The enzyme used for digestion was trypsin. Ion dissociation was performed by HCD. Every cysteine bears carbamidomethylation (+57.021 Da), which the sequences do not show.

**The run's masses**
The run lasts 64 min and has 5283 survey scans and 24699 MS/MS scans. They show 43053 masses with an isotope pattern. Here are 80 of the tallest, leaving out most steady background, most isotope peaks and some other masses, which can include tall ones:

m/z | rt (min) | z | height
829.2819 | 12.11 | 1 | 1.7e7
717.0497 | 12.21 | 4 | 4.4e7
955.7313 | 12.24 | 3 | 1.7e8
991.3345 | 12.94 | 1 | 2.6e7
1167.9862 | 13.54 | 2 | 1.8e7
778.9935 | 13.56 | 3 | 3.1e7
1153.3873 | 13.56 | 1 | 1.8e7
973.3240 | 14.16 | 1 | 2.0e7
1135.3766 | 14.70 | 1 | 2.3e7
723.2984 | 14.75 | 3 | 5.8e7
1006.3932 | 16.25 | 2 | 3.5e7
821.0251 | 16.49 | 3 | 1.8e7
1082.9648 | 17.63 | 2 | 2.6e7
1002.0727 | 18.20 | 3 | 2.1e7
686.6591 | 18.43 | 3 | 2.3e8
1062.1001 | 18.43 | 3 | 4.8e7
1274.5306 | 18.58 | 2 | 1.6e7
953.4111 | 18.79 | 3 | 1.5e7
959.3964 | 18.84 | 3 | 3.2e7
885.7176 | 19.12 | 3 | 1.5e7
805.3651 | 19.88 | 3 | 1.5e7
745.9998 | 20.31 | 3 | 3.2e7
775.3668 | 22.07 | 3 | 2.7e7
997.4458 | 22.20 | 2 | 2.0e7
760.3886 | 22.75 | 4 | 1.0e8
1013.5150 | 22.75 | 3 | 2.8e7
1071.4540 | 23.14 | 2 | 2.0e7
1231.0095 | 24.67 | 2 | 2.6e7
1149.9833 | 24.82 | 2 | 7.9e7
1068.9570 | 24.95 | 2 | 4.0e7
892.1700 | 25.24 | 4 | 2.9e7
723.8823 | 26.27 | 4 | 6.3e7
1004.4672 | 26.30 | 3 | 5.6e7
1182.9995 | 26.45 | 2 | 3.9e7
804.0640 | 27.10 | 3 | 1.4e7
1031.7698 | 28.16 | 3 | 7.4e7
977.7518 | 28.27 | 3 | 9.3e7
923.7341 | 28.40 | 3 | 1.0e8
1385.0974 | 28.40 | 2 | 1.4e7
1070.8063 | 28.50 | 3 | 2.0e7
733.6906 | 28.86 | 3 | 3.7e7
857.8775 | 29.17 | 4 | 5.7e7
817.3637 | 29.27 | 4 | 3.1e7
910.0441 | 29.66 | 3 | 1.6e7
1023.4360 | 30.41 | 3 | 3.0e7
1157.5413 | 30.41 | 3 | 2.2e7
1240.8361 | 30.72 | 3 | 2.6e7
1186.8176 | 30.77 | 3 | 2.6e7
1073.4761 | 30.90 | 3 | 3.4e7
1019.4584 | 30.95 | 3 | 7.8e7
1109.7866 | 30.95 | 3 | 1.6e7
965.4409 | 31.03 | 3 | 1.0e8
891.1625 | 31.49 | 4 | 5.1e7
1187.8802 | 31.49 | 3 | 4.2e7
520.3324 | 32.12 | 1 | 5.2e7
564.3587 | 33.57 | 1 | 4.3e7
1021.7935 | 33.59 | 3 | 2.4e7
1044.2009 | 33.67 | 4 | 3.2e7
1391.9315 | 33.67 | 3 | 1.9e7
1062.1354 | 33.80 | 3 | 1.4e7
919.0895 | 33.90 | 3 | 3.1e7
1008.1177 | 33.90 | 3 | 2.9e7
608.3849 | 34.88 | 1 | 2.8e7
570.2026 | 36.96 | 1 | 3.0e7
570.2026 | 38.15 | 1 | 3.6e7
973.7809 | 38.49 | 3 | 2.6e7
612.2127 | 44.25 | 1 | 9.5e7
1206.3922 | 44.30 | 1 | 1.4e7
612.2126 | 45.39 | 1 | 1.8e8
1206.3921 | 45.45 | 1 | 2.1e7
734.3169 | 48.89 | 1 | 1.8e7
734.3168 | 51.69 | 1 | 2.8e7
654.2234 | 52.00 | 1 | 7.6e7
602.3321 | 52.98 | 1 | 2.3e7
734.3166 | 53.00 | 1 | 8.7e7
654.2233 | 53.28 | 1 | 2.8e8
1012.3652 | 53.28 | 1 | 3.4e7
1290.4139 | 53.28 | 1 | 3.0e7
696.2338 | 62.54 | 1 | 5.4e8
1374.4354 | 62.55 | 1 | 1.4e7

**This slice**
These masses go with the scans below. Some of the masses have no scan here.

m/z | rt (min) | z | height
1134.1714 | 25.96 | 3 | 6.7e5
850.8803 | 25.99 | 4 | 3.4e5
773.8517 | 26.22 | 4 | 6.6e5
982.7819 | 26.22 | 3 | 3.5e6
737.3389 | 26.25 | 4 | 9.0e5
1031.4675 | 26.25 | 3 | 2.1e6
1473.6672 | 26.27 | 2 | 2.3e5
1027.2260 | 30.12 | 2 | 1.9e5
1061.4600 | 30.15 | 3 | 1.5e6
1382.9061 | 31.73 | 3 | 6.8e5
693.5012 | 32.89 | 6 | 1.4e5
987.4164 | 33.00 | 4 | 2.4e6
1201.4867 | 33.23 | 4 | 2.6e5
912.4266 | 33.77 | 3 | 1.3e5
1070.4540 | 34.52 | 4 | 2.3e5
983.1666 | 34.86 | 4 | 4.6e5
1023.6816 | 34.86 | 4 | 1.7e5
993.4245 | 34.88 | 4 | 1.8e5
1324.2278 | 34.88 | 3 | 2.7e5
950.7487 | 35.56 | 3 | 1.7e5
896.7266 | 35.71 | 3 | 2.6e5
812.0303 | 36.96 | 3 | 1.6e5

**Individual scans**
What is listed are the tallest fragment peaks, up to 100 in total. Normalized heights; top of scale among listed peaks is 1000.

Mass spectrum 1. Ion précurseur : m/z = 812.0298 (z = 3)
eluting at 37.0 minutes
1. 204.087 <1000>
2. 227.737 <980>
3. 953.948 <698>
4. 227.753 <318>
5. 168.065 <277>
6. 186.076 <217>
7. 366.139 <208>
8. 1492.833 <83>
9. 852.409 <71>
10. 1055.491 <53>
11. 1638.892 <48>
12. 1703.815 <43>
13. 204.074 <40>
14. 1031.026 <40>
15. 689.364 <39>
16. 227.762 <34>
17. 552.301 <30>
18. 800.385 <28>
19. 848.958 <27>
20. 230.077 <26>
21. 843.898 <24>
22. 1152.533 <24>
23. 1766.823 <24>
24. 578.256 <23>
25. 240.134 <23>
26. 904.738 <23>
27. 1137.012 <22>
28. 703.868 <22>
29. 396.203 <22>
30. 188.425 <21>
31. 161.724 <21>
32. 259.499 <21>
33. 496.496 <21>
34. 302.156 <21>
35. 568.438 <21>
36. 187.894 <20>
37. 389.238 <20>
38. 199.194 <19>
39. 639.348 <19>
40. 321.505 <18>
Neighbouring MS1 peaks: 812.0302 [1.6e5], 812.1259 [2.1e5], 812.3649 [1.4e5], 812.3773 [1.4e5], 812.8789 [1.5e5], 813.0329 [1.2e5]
Candidate sequences:
1. DN(HexNAc2Hex2)ATEEEILHYLEK | 0.90
Fragment assignments: 168.065 = oxonium HexNAc-2H2O; 186.076 = oxonium HexNAc-H2O; 204.087 = oxonium HexNAc; 230.077 = b2; 366.139 = oxonium HexHexNAc; 389.238 = y3; 552.301 = y4; 689.364 = y5; 852.409 = Y0++; 953.948 = Y1++; 1055.491 = Y2++; 1703.815 = Y0

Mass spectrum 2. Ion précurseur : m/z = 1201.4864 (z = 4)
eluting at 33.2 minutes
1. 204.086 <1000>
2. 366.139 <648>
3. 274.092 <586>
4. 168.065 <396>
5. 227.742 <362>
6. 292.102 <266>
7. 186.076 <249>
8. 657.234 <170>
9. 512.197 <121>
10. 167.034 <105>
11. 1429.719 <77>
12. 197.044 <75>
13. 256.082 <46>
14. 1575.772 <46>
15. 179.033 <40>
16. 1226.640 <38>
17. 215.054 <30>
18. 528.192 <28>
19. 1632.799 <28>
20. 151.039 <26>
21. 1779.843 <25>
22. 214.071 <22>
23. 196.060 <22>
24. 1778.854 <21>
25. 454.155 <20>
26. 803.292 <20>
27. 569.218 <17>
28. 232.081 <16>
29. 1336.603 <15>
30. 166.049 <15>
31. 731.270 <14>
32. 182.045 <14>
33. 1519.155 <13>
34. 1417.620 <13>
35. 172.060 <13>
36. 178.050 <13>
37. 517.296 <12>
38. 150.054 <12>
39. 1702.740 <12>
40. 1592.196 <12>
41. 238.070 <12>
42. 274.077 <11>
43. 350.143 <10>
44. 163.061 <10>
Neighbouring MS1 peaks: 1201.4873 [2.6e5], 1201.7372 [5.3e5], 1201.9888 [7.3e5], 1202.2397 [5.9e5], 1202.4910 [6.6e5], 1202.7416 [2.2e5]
Candidate sequences: unassigned

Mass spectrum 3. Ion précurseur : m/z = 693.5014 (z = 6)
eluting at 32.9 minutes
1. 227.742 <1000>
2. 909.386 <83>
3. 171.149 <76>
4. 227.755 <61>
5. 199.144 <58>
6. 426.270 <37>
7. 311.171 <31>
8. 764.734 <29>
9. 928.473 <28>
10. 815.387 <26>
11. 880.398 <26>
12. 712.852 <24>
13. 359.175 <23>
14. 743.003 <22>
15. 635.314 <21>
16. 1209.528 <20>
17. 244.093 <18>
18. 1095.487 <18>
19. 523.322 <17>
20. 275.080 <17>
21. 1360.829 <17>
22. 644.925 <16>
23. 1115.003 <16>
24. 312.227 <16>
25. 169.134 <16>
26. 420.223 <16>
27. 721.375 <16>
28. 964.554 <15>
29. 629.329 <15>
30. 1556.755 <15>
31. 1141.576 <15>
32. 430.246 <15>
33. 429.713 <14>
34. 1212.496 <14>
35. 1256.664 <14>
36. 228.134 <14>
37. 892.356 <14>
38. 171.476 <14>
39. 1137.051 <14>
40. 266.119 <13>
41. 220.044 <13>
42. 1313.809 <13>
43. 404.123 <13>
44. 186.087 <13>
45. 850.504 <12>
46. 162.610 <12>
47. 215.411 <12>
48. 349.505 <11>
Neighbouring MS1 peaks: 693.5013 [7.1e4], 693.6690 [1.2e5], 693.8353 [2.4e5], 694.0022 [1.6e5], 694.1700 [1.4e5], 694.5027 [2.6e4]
Candidate sequences:
1. VVLNPVNAGQPLHASSHQLVDNPGCNEVNSVNCNTSWK | 0.60
2. something unlisted | 0.40
Fragment assignments: 171.149 = a2; 199.144 = b2; 312.227 = b3; 420.223 = y3; 426.270 = b4; 523.322 = b5; 635.314 = y5; 892.356 = y7-NH3; 909.386 = y7; 1095.487 = y9; 1209.528 = y10

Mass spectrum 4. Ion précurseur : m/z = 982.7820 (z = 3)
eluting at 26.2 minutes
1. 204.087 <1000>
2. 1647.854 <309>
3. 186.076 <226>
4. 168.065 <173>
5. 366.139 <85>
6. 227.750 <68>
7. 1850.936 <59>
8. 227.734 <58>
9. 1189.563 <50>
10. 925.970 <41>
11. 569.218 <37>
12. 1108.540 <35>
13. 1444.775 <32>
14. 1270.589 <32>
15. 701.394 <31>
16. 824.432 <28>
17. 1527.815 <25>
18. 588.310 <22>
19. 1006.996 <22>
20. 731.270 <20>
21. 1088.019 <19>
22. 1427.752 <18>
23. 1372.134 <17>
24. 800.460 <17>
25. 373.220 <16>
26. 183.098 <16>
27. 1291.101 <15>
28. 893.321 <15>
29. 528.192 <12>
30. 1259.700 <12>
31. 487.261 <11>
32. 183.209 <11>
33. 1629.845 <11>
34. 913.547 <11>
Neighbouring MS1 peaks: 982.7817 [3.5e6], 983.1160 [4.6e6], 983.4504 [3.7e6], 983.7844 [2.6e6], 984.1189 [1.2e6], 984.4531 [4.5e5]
Candidate sequences:
1. AN(HexNAc5Hex3)STGTLVITNPTR | 0.90
Fragment assignments: 168.065 = oxonium HexNAc-2H2O; 186.076 = oxonium HexNAc-H2O; 204.087 = oxonium HexNAc; 366.139 = oxonium HexHexNAc; 373.220 = y3; 487.261 = y4; 528.192 = oxonium Hex2HexNAc; 588.310 = y5; 701.394 = y6; 800.460 = y7; 824.432 = Y1++; 913.547 = y8; 925.970 = Y2++; 1006.996 = Y3++; 1088.019 = Y4++; 1259.700 = y12; 1444.775 = Y0; 1647.854 = Y1; 1850.936 = Y2

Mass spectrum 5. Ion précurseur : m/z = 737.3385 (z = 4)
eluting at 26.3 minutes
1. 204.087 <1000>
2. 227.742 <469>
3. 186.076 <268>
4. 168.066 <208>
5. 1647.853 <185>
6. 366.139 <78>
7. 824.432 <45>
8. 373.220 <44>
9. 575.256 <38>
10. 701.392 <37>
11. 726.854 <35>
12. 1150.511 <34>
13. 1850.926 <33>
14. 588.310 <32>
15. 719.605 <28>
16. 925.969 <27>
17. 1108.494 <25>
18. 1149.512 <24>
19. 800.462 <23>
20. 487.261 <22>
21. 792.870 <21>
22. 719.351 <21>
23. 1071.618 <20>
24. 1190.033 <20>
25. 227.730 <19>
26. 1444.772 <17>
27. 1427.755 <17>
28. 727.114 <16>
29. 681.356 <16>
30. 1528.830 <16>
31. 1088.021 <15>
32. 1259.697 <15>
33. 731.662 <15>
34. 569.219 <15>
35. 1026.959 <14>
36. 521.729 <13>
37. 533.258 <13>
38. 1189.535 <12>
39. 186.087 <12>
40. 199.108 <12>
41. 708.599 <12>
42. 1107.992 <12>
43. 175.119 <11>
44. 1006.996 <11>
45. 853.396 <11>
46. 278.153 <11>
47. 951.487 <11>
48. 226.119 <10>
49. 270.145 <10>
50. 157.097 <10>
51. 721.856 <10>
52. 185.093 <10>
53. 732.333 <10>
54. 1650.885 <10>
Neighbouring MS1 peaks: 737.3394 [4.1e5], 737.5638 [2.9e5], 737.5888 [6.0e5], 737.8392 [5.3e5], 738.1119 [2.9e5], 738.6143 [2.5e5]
Candidate sequences:
1. AN(HexNAc5Hex3)STGTLVITNPTR | 0.90
Fragment assignments: 168.066 = oxonium HexNAc-2H2O; 175.119 = y1; 186.076 = oxonium HexNAc-H2O; 186.087 = b2; 199.108 = internal-PT; 204.087 = oxonium HexNAc; 366.139 = oxonium HexHexNAc; 373.220 = y3; 487.261 = y4; 588.310 = y5; 701.392 = y6; 800.462 = y7; 824.432 = Y1++; 925.969 = Y2++; 1006.996 = Y3++; 1071.618 = y10; 1088.021 = Y4++; 1259.697 = y12; 1444.772 = Y0; 1647.853 = Y1; 1850.926 = Y2

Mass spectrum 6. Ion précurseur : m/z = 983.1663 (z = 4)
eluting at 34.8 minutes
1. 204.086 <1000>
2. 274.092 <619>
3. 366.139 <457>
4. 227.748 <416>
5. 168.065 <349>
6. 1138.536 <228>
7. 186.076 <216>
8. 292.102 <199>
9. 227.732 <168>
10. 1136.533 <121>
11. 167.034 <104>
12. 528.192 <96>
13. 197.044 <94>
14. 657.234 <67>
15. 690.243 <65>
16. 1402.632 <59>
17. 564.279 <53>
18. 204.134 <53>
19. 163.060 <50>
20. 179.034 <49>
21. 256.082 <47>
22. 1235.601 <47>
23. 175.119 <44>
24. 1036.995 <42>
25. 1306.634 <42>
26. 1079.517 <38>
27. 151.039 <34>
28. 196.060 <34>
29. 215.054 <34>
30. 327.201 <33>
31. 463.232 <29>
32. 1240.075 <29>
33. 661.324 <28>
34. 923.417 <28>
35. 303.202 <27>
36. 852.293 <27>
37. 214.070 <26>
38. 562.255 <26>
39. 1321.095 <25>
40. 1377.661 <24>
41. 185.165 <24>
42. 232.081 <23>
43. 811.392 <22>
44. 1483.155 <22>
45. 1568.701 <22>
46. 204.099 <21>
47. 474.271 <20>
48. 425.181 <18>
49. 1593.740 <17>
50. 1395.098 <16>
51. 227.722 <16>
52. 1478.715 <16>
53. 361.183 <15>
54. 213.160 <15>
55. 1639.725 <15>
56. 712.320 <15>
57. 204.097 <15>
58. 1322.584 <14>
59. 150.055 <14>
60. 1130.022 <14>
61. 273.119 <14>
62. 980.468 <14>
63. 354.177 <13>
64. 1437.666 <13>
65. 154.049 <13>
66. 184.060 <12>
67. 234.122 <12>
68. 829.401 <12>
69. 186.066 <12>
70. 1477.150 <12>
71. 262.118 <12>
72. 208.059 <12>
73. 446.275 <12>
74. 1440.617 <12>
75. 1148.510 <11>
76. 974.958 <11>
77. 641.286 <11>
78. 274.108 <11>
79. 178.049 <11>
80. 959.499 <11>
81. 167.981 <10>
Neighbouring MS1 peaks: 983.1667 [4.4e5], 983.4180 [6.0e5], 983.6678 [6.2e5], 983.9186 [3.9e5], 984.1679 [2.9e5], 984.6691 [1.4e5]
Candidate sequences:
1. VINFYAGANQSMNVTCVGK with an N-glycan of about 1857 Da, composition not settled | 0.90
Fragment assignments: 168.065 = oxonium HexNAc-2H2O; 185.165 = a2; 186.076 = oxonium HexNAc-H2O; 204.086 = oxonium HexNAc; 204.134 = y2; 213.160 = b2; 234.122 = internal-NF-CO; 262.118 = internal-NF; 274.092 = oxonium NeuAc-H2O; 292.102 = oxonium NeuAc; 303.202 = y3; 327.201 = b3; 366.139 = oxonium HexHexNAc; 425.181 = internal-NFY; 446.275 = a4; 463.232 = y4; 474.271 = b4; 528.192 = oxonium Hex2HexNAc; 564.279 = y5; 657.234 = oxonium HexHexNAcNeuAc; 1036.995 = Y0++; 1138.536 = Y1++; 1240.075 = Y2++; 1321.095 = Y3++; 1483.155 = Y5++; 1593.740 = b15-NH3

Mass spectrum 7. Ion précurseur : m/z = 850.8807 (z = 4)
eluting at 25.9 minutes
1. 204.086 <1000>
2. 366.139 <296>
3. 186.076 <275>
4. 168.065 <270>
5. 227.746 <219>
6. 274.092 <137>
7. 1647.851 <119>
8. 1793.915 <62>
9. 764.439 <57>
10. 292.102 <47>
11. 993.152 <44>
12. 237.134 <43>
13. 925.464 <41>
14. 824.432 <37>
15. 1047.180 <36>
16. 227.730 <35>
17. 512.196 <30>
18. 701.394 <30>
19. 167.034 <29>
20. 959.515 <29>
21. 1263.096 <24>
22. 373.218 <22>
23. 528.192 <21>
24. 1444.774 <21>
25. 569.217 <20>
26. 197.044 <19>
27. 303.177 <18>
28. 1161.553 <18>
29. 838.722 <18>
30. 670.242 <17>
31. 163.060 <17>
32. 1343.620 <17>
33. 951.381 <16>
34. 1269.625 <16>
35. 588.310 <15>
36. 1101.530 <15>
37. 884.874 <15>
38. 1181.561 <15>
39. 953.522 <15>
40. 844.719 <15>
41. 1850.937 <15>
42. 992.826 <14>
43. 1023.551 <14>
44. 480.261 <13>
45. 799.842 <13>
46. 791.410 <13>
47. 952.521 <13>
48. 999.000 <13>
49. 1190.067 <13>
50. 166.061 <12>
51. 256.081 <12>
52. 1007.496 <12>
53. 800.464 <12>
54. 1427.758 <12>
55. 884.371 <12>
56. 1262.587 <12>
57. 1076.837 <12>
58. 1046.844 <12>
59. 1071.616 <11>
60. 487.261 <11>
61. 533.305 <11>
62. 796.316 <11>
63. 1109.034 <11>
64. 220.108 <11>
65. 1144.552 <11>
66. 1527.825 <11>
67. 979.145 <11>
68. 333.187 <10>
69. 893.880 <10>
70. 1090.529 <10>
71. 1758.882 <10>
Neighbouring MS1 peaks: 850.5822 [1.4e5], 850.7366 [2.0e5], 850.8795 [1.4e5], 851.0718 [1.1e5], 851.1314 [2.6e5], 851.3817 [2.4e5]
Candidate sequences:
1. ANSTGTLVITNPTR, glycosylated (about 1956 Da of glycan, composition uncertain) | 0.90
Fragment assignments: 168.065 = oxonium HexNAc-2H2O; 186.076 = oxonium HexNAc-H2O; 204.086 = oxonium HexNAc; 366.139 = oxonium HexHexNAc; 373.218 = y3; 487.261 = y4; 512.196 = oxonium HexHexNAcFuc; 528.192 = oxonium Hex2HexNAc; 588.310 = y5; 701.394 = y6; 800.464 = y7; 824.432 = Y1++; 999.000 = Y2+Fuc++; 1071.616 = y10; 1444.774 = Y0; 1647.851 = Y1; 1793.915 = Y1+Fuc; 1850.937 = Y2

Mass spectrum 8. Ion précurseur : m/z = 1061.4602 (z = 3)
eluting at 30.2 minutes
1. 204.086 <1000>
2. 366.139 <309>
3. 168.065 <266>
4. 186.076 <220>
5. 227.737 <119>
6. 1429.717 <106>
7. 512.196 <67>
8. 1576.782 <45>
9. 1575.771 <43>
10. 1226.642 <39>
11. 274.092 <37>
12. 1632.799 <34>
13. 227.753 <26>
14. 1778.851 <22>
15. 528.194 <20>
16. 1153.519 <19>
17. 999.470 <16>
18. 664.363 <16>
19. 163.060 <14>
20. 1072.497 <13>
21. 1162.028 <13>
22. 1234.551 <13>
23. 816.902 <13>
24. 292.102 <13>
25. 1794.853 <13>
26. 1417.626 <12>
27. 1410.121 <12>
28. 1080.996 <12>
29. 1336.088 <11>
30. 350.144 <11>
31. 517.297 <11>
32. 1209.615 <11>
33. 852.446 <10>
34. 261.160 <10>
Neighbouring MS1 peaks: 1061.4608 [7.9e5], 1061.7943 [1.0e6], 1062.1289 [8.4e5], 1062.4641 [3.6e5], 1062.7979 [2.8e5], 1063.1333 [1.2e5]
Candidate sequences:
1. FINSTFLEQK, glycosylated (about 1956 Da of glycan, composition uncertain) | 0.90
Fragment assignments: 168.065 = oxonium HexNAc-2H2O; 186.076 = oxonium HexNAc-H2O; 204.086 = oxonium HexNAc; 261.160 = b2; 366.139 = oxonium HexHexNAc; 512.196 = oxonium HexHexNAcFuc; 517.297 = y4; 528.194 = oxonium Hex2HexNAc; 664.363 = y5; 816.902 = Y2++; 852.446 = y7; 1226.642 = Y0; 1429.717 = Y1; 1575.771 = Y1+Fuc; 1576.782 = Y1+Fuc isotope; 1632.799 = Y2; 1778.851 = Y2+Fuc; 1794.853 = Y3

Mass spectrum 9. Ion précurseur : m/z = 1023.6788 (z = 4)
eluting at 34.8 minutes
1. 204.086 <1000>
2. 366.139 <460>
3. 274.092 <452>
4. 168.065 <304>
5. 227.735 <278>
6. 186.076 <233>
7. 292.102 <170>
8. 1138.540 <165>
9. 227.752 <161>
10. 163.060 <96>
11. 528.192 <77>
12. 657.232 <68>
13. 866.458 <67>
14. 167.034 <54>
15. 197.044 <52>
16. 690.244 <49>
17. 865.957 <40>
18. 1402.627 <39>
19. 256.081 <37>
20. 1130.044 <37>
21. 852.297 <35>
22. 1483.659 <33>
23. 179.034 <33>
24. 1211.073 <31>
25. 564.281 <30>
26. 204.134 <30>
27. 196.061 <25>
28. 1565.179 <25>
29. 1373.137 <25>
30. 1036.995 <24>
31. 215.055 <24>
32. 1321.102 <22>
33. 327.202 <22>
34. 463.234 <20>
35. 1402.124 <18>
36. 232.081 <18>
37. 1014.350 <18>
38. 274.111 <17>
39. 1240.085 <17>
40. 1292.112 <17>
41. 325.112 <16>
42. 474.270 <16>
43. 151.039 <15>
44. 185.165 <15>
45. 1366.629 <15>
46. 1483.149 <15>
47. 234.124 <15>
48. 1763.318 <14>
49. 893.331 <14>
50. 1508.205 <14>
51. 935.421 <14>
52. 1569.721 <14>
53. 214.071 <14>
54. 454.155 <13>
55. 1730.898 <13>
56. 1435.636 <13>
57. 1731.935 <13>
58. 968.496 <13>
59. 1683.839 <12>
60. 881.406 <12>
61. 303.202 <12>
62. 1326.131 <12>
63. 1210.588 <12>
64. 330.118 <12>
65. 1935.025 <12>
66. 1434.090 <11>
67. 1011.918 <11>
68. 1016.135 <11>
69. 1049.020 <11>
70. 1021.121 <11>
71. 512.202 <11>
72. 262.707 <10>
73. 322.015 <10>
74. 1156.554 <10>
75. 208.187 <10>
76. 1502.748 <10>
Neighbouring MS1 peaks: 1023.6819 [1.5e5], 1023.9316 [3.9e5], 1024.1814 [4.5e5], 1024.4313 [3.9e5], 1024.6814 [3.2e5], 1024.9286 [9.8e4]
Candidate sequences:
1. VINFYAGANQSMNVTCVGK, carrying an N-glycan of composition HexNAc3Hex6Fuc1NeuAc1 (+2018.708 Da) at an undetermined site | 0.90
Fragment assignments: 168.065 = oxonium HexNAc-2H2O; 185.165 = a2; 186.076 = oxonium HexNAc-H2O; 204.086 = oxonium HexNAc; 204.134 = y2; 274.092 = oxonium NeuAc-H2O; 292.102 = oxonium NeuAc; 303.202 = y3; 327.202 = b3; 366.139 = oxonium HexHexNAc; 463.234 = y4; 474.270 = b4; 528.192 = oxonium Hex2HexNAc; 564.281 = y5; 657.232 = oxonium HexHexNAcNeuAc; 1036.995 = Y0++; 1138.540 = Y1++; 1240.085 = Y2++; 1321.102 = Y3++; 1402.124 = Y4++; 1402.627 = Y4++ isotope; 1483.149 = Y5++; 1483.659 = Y5++ isotope

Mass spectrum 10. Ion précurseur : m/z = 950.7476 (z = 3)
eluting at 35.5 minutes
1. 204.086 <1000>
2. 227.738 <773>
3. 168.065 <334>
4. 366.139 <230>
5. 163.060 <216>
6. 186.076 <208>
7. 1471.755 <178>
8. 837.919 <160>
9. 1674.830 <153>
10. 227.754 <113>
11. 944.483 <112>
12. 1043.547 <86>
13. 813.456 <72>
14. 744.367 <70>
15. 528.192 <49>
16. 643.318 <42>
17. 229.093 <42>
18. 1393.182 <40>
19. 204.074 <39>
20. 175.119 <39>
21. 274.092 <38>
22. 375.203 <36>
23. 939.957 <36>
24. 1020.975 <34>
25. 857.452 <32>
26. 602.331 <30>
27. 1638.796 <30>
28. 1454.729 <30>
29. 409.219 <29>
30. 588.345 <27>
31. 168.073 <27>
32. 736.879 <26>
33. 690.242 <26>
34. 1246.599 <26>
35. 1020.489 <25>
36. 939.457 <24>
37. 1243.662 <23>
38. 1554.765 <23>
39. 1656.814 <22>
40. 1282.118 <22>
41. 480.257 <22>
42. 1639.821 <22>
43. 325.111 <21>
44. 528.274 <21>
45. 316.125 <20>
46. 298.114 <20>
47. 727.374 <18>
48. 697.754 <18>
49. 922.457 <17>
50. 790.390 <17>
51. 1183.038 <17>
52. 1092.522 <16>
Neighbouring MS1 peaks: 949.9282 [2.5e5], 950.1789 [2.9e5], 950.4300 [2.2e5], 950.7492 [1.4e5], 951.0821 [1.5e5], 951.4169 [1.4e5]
Candidate sequences:
1. N(HexNAc2Hex6)NSLVSLTYASFR | 0.90
Fragment assignments: 168.065 = oxonium HexNAc-2H2O; 175.119 = y1; 186.076 = oxonium HexNAc-H2O; 204.086 = oxonium HexNAc; 229.093 = b2; 298.114 = b3-H2O; 316.125 = b3; 366.139 = oxonium HexHexNAc; 409.219 = y3; 480.257 = y4; 528.192 = oxonium Hex2HexNAc; 528.274 = b5; 643.318 = y5; 744.367 = y6; 837.919 = Y1++; 857.452 = y7; 939.457 = Y2++; 939.957 = Y2++ isotope; 944.483 = y8; 1020.489 = Y3++; 1043.547 = y9; 1243.662 = y11; 1471.755 = Y0; 1674.830 = Y1

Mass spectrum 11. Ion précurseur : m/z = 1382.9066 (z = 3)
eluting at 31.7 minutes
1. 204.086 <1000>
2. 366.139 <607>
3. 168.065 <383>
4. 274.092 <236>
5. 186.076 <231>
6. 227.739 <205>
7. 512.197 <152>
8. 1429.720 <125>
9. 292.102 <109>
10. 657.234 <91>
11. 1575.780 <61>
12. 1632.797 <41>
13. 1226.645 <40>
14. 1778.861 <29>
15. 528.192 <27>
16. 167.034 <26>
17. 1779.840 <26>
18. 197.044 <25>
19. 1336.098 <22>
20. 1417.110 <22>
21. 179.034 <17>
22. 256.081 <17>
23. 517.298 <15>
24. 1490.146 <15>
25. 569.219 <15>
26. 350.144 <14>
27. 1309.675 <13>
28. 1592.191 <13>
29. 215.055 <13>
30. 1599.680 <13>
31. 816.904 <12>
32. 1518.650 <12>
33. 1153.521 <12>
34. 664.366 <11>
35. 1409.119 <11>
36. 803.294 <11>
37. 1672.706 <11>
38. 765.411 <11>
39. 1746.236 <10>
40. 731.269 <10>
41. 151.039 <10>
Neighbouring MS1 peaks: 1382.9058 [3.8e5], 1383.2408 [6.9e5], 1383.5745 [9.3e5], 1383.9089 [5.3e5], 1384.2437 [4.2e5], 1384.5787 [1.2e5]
Candidate sequences:
1. FIN(HexNAc6Hex6Fuc1NeuAc2)STFLEQK selected as M+1 | 0.90
Fragment assignments: 168.065 = oxonium HexNAc-2H2O; 186.076 = oxonium HexNAc-H2O; 204.086 = oxonium HexNAc; 274.092 = oxonium NeuAc-H2O; 292.102 = oxonium NeuAc; 366.139 = oxonium HexHexNAc; 512.197 = oxonium HexHexNAcFuc; 517.298 = y4; 528.192 = oxonium Hex2HexNAc; 657.234 = oxonium HexHexNAcNeuAc; 664.366 = y5; 765.411 = y6; 816.904 = Y2++; 1226.645 = Y0; 1429.720 = Y1; 1575.780 = Y1+Fuc; 1632.797 = Y2; 1778.861 = Y2+Fuc

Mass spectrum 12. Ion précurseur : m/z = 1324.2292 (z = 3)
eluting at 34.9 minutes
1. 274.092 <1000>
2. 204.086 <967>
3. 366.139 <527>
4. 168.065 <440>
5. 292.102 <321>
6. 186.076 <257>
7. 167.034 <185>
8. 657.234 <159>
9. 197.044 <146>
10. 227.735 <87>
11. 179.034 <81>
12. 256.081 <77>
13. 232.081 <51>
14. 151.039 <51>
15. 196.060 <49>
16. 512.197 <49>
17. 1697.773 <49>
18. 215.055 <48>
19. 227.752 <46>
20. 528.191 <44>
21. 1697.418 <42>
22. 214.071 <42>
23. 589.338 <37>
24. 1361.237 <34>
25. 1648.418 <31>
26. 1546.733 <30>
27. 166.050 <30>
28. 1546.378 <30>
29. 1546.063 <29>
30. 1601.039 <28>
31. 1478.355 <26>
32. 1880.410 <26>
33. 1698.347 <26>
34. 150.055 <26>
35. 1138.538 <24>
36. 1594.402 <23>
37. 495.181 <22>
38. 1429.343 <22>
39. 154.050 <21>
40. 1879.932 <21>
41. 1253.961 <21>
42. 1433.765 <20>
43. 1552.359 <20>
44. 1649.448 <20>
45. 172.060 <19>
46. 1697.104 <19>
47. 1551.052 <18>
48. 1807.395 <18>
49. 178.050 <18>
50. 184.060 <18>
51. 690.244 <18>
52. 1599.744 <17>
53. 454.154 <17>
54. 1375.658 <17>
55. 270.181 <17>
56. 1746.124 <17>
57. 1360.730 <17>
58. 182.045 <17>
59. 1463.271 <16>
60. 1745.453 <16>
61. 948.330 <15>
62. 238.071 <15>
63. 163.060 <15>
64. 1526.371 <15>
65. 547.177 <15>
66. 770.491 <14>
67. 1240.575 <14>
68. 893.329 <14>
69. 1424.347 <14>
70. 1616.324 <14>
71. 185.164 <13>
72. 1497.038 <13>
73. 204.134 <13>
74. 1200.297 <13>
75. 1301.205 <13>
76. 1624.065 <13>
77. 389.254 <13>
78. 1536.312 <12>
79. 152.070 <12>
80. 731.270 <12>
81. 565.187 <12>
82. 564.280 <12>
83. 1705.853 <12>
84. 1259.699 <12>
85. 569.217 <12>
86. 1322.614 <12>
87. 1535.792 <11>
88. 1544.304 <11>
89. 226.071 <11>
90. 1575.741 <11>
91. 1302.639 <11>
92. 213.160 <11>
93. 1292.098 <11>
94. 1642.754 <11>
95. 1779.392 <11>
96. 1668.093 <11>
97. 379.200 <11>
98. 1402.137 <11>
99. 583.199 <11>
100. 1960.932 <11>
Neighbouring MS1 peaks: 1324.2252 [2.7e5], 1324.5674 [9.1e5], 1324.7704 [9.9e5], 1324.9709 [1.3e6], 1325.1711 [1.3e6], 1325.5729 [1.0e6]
Candidate sequences:
1. VINFYAGANQSMNVTCVGK and an N-glycan of composition HexNAc4Hex4Fuc1NeuAc1 (+1897.682 Da), position not fixed by the fragments | 0.90
Fragment assignments: 168.065 = oxonium HexNAc-2H2O; 185.164 = a2; 186.076 = oxonium HexNAc-H2O; 204.086 = oxonium HexNAc; 204.134 = y2; 213.160 = b2; 274.092 = oxonium NeuAc-H2O; 292.102 = oxonium NeuAc; 366.139 = oxonium HexHexNAc; 512.197 = oxonium HexHexNAcFuc; 528.191 = oxonium Hex2HexNAc; 564.280 = y5; 657.234 = oxonium HexHexNAcNeuAc; 1138.538 = Y1++; 1402.137 = Y4++; 1599.744 = y15

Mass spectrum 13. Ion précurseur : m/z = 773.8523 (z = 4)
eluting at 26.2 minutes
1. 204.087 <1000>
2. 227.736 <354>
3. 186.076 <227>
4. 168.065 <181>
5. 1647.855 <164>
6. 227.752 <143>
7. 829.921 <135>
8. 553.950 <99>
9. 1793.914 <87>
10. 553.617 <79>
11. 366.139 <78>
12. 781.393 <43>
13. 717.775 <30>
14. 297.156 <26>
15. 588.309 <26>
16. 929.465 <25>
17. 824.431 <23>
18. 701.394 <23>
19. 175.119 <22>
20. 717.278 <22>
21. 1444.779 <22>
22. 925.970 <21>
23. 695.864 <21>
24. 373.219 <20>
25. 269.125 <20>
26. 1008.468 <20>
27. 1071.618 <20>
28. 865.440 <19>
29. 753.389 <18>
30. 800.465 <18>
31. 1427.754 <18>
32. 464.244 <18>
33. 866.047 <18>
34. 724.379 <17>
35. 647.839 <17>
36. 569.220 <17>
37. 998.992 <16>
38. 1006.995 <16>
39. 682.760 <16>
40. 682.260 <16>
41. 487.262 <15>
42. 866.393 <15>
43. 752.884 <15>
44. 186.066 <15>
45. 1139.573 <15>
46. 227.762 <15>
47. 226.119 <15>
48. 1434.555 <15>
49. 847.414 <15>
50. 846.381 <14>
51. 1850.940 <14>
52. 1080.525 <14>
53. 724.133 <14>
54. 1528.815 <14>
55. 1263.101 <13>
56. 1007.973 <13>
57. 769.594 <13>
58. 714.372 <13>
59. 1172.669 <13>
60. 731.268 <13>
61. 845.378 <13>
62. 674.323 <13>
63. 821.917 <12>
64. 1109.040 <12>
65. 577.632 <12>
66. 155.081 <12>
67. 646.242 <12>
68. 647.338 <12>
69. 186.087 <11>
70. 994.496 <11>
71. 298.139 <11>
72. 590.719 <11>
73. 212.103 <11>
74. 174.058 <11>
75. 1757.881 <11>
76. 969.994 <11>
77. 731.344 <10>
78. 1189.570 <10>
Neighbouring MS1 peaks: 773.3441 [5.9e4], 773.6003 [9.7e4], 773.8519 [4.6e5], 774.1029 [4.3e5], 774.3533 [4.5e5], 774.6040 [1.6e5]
Candidate sequences:
1. AN(HexNAc5Hex3Fuc1)STGTLVITNPTR | 0.90
Fragment assignments: 168.065 = oxonium HexNAc-2H2O; 175.119 = y1; 186.076 = oxonium HexNAc-H2O; 186.087 = b2; 204.087 = oxonium HexNAc; 212.103 = internal-NP; 366.139 = oxonium HexHexNAc; 373.219 = y3; 487.262 = y4; 588.309 = y5; 701.394 = y6; 800.465 = y7; 824.431 = Y1++; 925.970 = Y2++; 998.992 = Y2+Fuc++; 1006.995 = Y3++; 1071.618 = y10; 1172.669 = y11; 1444.779 = Y0; 1647.855 = Y1; 1793.914 = Y1+Fuc; 1850.940 = Y2

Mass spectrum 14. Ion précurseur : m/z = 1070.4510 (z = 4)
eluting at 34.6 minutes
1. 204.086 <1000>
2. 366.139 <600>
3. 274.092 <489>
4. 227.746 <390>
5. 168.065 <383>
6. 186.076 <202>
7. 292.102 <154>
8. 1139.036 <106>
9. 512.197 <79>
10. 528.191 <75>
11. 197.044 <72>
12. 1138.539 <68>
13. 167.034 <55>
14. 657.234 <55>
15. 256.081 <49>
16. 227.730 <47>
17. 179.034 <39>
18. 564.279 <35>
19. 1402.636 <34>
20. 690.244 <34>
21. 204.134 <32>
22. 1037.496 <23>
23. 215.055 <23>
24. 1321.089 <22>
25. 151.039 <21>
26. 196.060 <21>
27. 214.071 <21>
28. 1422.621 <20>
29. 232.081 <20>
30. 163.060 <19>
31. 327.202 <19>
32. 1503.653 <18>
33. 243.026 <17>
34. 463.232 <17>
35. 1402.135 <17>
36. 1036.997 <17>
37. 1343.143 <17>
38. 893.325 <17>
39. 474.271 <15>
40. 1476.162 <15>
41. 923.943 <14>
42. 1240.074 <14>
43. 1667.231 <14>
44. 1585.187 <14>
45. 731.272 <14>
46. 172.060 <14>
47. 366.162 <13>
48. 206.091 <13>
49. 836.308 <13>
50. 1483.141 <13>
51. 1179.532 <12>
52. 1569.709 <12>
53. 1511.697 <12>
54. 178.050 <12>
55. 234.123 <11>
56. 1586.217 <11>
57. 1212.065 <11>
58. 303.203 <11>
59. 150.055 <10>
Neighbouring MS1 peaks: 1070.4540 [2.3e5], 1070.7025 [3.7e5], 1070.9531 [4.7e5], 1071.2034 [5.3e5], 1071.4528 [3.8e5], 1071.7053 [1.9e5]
Candidate sequences:
1. VINFYAGANQSMNVTCVGK carrying about 2206 Da of N-glycan of unsettled composition | 0.90
Fragment assignments: 168.065 = oxonium HexNAc-2H2O; 186.076 = oxonium HexNAc-H2O; 204.086 = oxonium HexNAc; 204.134 = y2; 274.092 = oxonium NeuAc-H2O; 292.102 = oxonium NeuAc; 303.203 = y3; 327.202 = b3; 366.139 = oxonium HexHexNAc; 463.232 = y4; 474.271 = b4; 512.197 = oxonium HexHexNAcFuc; 528.191 = oxonium Hex2HexNAc; 564.279 = y5; 657.234 = oxonium HexHexNAcNeuAc; 1036.997 = Y0++; 1037.496 = Y0++ isotope; 1138.539 = Y1++; 1139.036 = Y1++ isotope; 1240.074 = Y2++; 1402.135 = Y4++; 1402.636 = Y4++ isotope

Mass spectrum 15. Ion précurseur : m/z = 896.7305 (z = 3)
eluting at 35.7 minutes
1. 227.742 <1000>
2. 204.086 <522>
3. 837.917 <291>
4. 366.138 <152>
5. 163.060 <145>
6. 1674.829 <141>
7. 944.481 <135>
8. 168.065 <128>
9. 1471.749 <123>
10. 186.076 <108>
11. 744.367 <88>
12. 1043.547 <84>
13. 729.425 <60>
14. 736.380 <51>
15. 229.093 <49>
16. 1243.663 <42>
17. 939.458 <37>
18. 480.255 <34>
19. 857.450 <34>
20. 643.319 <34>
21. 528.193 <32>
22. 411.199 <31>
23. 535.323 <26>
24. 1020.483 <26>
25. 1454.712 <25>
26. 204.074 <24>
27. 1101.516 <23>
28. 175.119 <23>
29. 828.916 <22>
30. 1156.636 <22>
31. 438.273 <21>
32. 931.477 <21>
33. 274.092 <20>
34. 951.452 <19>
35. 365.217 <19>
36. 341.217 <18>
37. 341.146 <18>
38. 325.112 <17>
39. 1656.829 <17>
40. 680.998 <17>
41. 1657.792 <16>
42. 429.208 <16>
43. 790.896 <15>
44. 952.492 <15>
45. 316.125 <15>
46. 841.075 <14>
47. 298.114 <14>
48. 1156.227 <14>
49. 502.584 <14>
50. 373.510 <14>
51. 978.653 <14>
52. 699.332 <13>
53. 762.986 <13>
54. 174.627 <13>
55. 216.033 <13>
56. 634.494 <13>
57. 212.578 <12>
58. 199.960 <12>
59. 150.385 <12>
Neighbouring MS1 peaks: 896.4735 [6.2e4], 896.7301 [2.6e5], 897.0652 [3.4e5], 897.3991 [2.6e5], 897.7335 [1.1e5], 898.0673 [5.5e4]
Candidate sequences:
1. N(HexNAc2Hex5)NSLVSLTYASFR | 0.90
Fragment assignments: 168.065 = oxonium HexNAc-2H2O; 175.119 = y1; 186.076 = oxonium HexNAc-H2O; 204.086 = oxonium HexNAc; 229.093 = b2; 298.114 = b3-H2O; 316.125 = b3; 366.138 = oxonium HexHexNAc; 411.199 = b4-H2O; 429.208 = b4; 480.255 = y4; 528.193 = oxonium Hex2HexNAc; 643.319 = y5; 736.380 = Y0++; 744.367 = y6; 837.917 = Y1++; 857.450 = y7; 939.458 = Y2++; 944.481 = y8; 1020.483 = Y3++; 1043.547 = y9; 1101.516 = Y4++; 1156.636 = y10; 1243.663 = y11; 1471.749 = Y0; 1674.829 = Y1

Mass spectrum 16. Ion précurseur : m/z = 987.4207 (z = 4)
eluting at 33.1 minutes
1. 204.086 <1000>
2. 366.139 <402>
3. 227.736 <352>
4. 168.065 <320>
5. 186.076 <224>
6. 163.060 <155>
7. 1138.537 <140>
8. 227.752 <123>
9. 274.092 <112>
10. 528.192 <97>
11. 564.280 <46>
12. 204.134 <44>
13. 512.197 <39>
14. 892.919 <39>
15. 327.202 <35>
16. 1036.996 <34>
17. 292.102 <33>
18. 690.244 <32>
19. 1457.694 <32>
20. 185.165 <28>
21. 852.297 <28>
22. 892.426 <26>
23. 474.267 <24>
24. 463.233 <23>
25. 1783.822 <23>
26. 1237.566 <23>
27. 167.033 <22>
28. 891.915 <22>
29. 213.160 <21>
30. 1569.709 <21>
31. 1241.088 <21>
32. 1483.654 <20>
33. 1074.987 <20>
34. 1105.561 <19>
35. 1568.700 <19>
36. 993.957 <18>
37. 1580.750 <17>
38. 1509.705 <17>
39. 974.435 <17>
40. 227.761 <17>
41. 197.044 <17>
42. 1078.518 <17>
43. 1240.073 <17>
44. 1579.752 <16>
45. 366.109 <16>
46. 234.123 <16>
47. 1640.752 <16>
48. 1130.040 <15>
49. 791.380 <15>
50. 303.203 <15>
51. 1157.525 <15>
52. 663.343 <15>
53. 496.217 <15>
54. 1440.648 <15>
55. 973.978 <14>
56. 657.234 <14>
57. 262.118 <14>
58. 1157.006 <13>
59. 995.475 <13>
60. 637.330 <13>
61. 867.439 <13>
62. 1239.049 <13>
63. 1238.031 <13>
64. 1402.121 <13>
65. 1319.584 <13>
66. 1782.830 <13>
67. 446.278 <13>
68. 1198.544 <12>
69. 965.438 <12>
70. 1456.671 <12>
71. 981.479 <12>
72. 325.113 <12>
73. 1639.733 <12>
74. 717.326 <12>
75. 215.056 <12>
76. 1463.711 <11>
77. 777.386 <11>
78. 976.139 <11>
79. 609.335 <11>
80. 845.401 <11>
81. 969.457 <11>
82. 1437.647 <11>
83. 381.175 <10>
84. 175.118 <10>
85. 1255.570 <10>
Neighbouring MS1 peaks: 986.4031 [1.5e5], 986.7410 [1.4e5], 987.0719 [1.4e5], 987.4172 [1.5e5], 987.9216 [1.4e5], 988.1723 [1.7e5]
Candidate sequences:
1. VINFYAGANQSMNVTCVGK carrying about 1874 Da of N-glycan of unsettled composition | 0.90
Fragment assignments: 168.065 = oxonium HexNAc-2H2O; 185.165 = a2; 186.076 = oxonium HexNAc-H2O; 204.086 = oxonium HexNAc; 204.134 = y2; 213.160 = b2; 234.123 = internal-NF-CO; 262.118 = internal-NF; 303.203 = y3; 327.202 = b3; 366.139 = oxonium HexHexNAc; 446.278 = a4; 463.233 = y4; 474.267 = b4; 496.217 = internal-NFYA; 512.197 = oxonium HexHexNAcFuc; 528.192 = oxonium Hex2HexNAc; 564.280 = y5; 609.335 = a5; 637.330 = b5; 663.343 = y6; 777.386 = y7; 995.475 = y9; 1036.996 = Y0++; 1078.518 = b10; 1138.537 = Y1++; 1237.566 = y11; 1240.073 = Y2++; 1402.121 = Y4++; 1509.705 = b14

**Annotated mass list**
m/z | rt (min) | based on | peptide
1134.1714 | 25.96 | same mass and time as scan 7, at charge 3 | ANSTGTLVITNPTR plus an N-glycan near 1956 Da; its composition is open
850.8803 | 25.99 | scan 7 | ANSTGTLVITNPTR with an N-glycan of about 1956 Da, composition not settled
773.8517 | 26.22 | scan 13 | AN(HexNAc5Hex3Fuc1)STGTLVITNPTR
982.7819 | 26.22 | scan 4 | AN(HexNAc5Hex3)STGTLVITNPTR
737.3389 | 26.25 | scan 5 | AN(HexNAc5Hex3)STGTLVITNPTR
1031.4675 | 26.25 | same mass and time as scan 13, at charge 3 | AN(HexNAc5Hex3Fuc1)STGTLVITNPTR
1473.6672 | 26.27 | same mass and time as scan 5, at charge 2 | AN(HexNAc5Hex3)STGTLVITNPTR
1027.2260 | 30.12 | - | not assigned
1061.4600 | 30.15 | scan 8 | FINSTFLEQK plus an N-glycan near 1956 Da; its composition is open
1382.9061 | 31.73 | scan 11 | FIN(HexNAc6Hex6Fuc1NeuAc2)STFLEQK selected as M+1
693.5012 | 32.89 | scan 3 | VVLNPVNAGQPLHASSHQLVDNPGCNEVNSVNCNTSWK (uncertain)
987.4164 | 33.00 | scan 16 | VINFYAGANQSMNVTCVGK plus an N-glycan near 1874 Da; its composition is open
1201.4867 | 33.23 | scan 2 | not assigned
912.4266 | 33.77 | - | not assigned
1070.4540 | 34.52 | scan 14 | VINFYAGANQSMNVTCVGK plus an N-glycan near 2206 Da; its composition is open
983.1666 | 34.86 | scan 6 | VINFYAGANQSMNVTCVGK, glycosylated (about 1857 Da of glycan, composition uncertain)
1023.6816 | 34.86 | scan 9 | VINFYAGANQSMNVTCVGK and an N-glycan of composition HexNAc3Hex6Fuc1NeuAc1 (+2018.708 Da), position not fixed by the fragments
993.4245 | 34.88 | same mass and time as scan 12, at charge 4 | VINFYAGANQSMNVTCVGK and an N-glycan of composition HexNAc4Hex4Fuc1NeuAc1 (+1897.682 Da), position not fixed by the fragments
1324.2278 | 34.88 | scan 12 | VINFYAGANQSMNVTCVGK with an N-glycan of composition HexNAc4Hex4Fuc1NeuAc1 (+1897.682 Da) (unlocalised)
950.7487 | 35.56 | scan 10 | N(HexNAc2Hex6)NSLVSLTYASFR
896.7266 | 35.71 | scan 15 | N(HexNAc2Hex5)NSLVSLTYASFR
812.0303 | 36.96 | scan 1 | DN(HexNAc2Hex2)ATEEEILHYLEK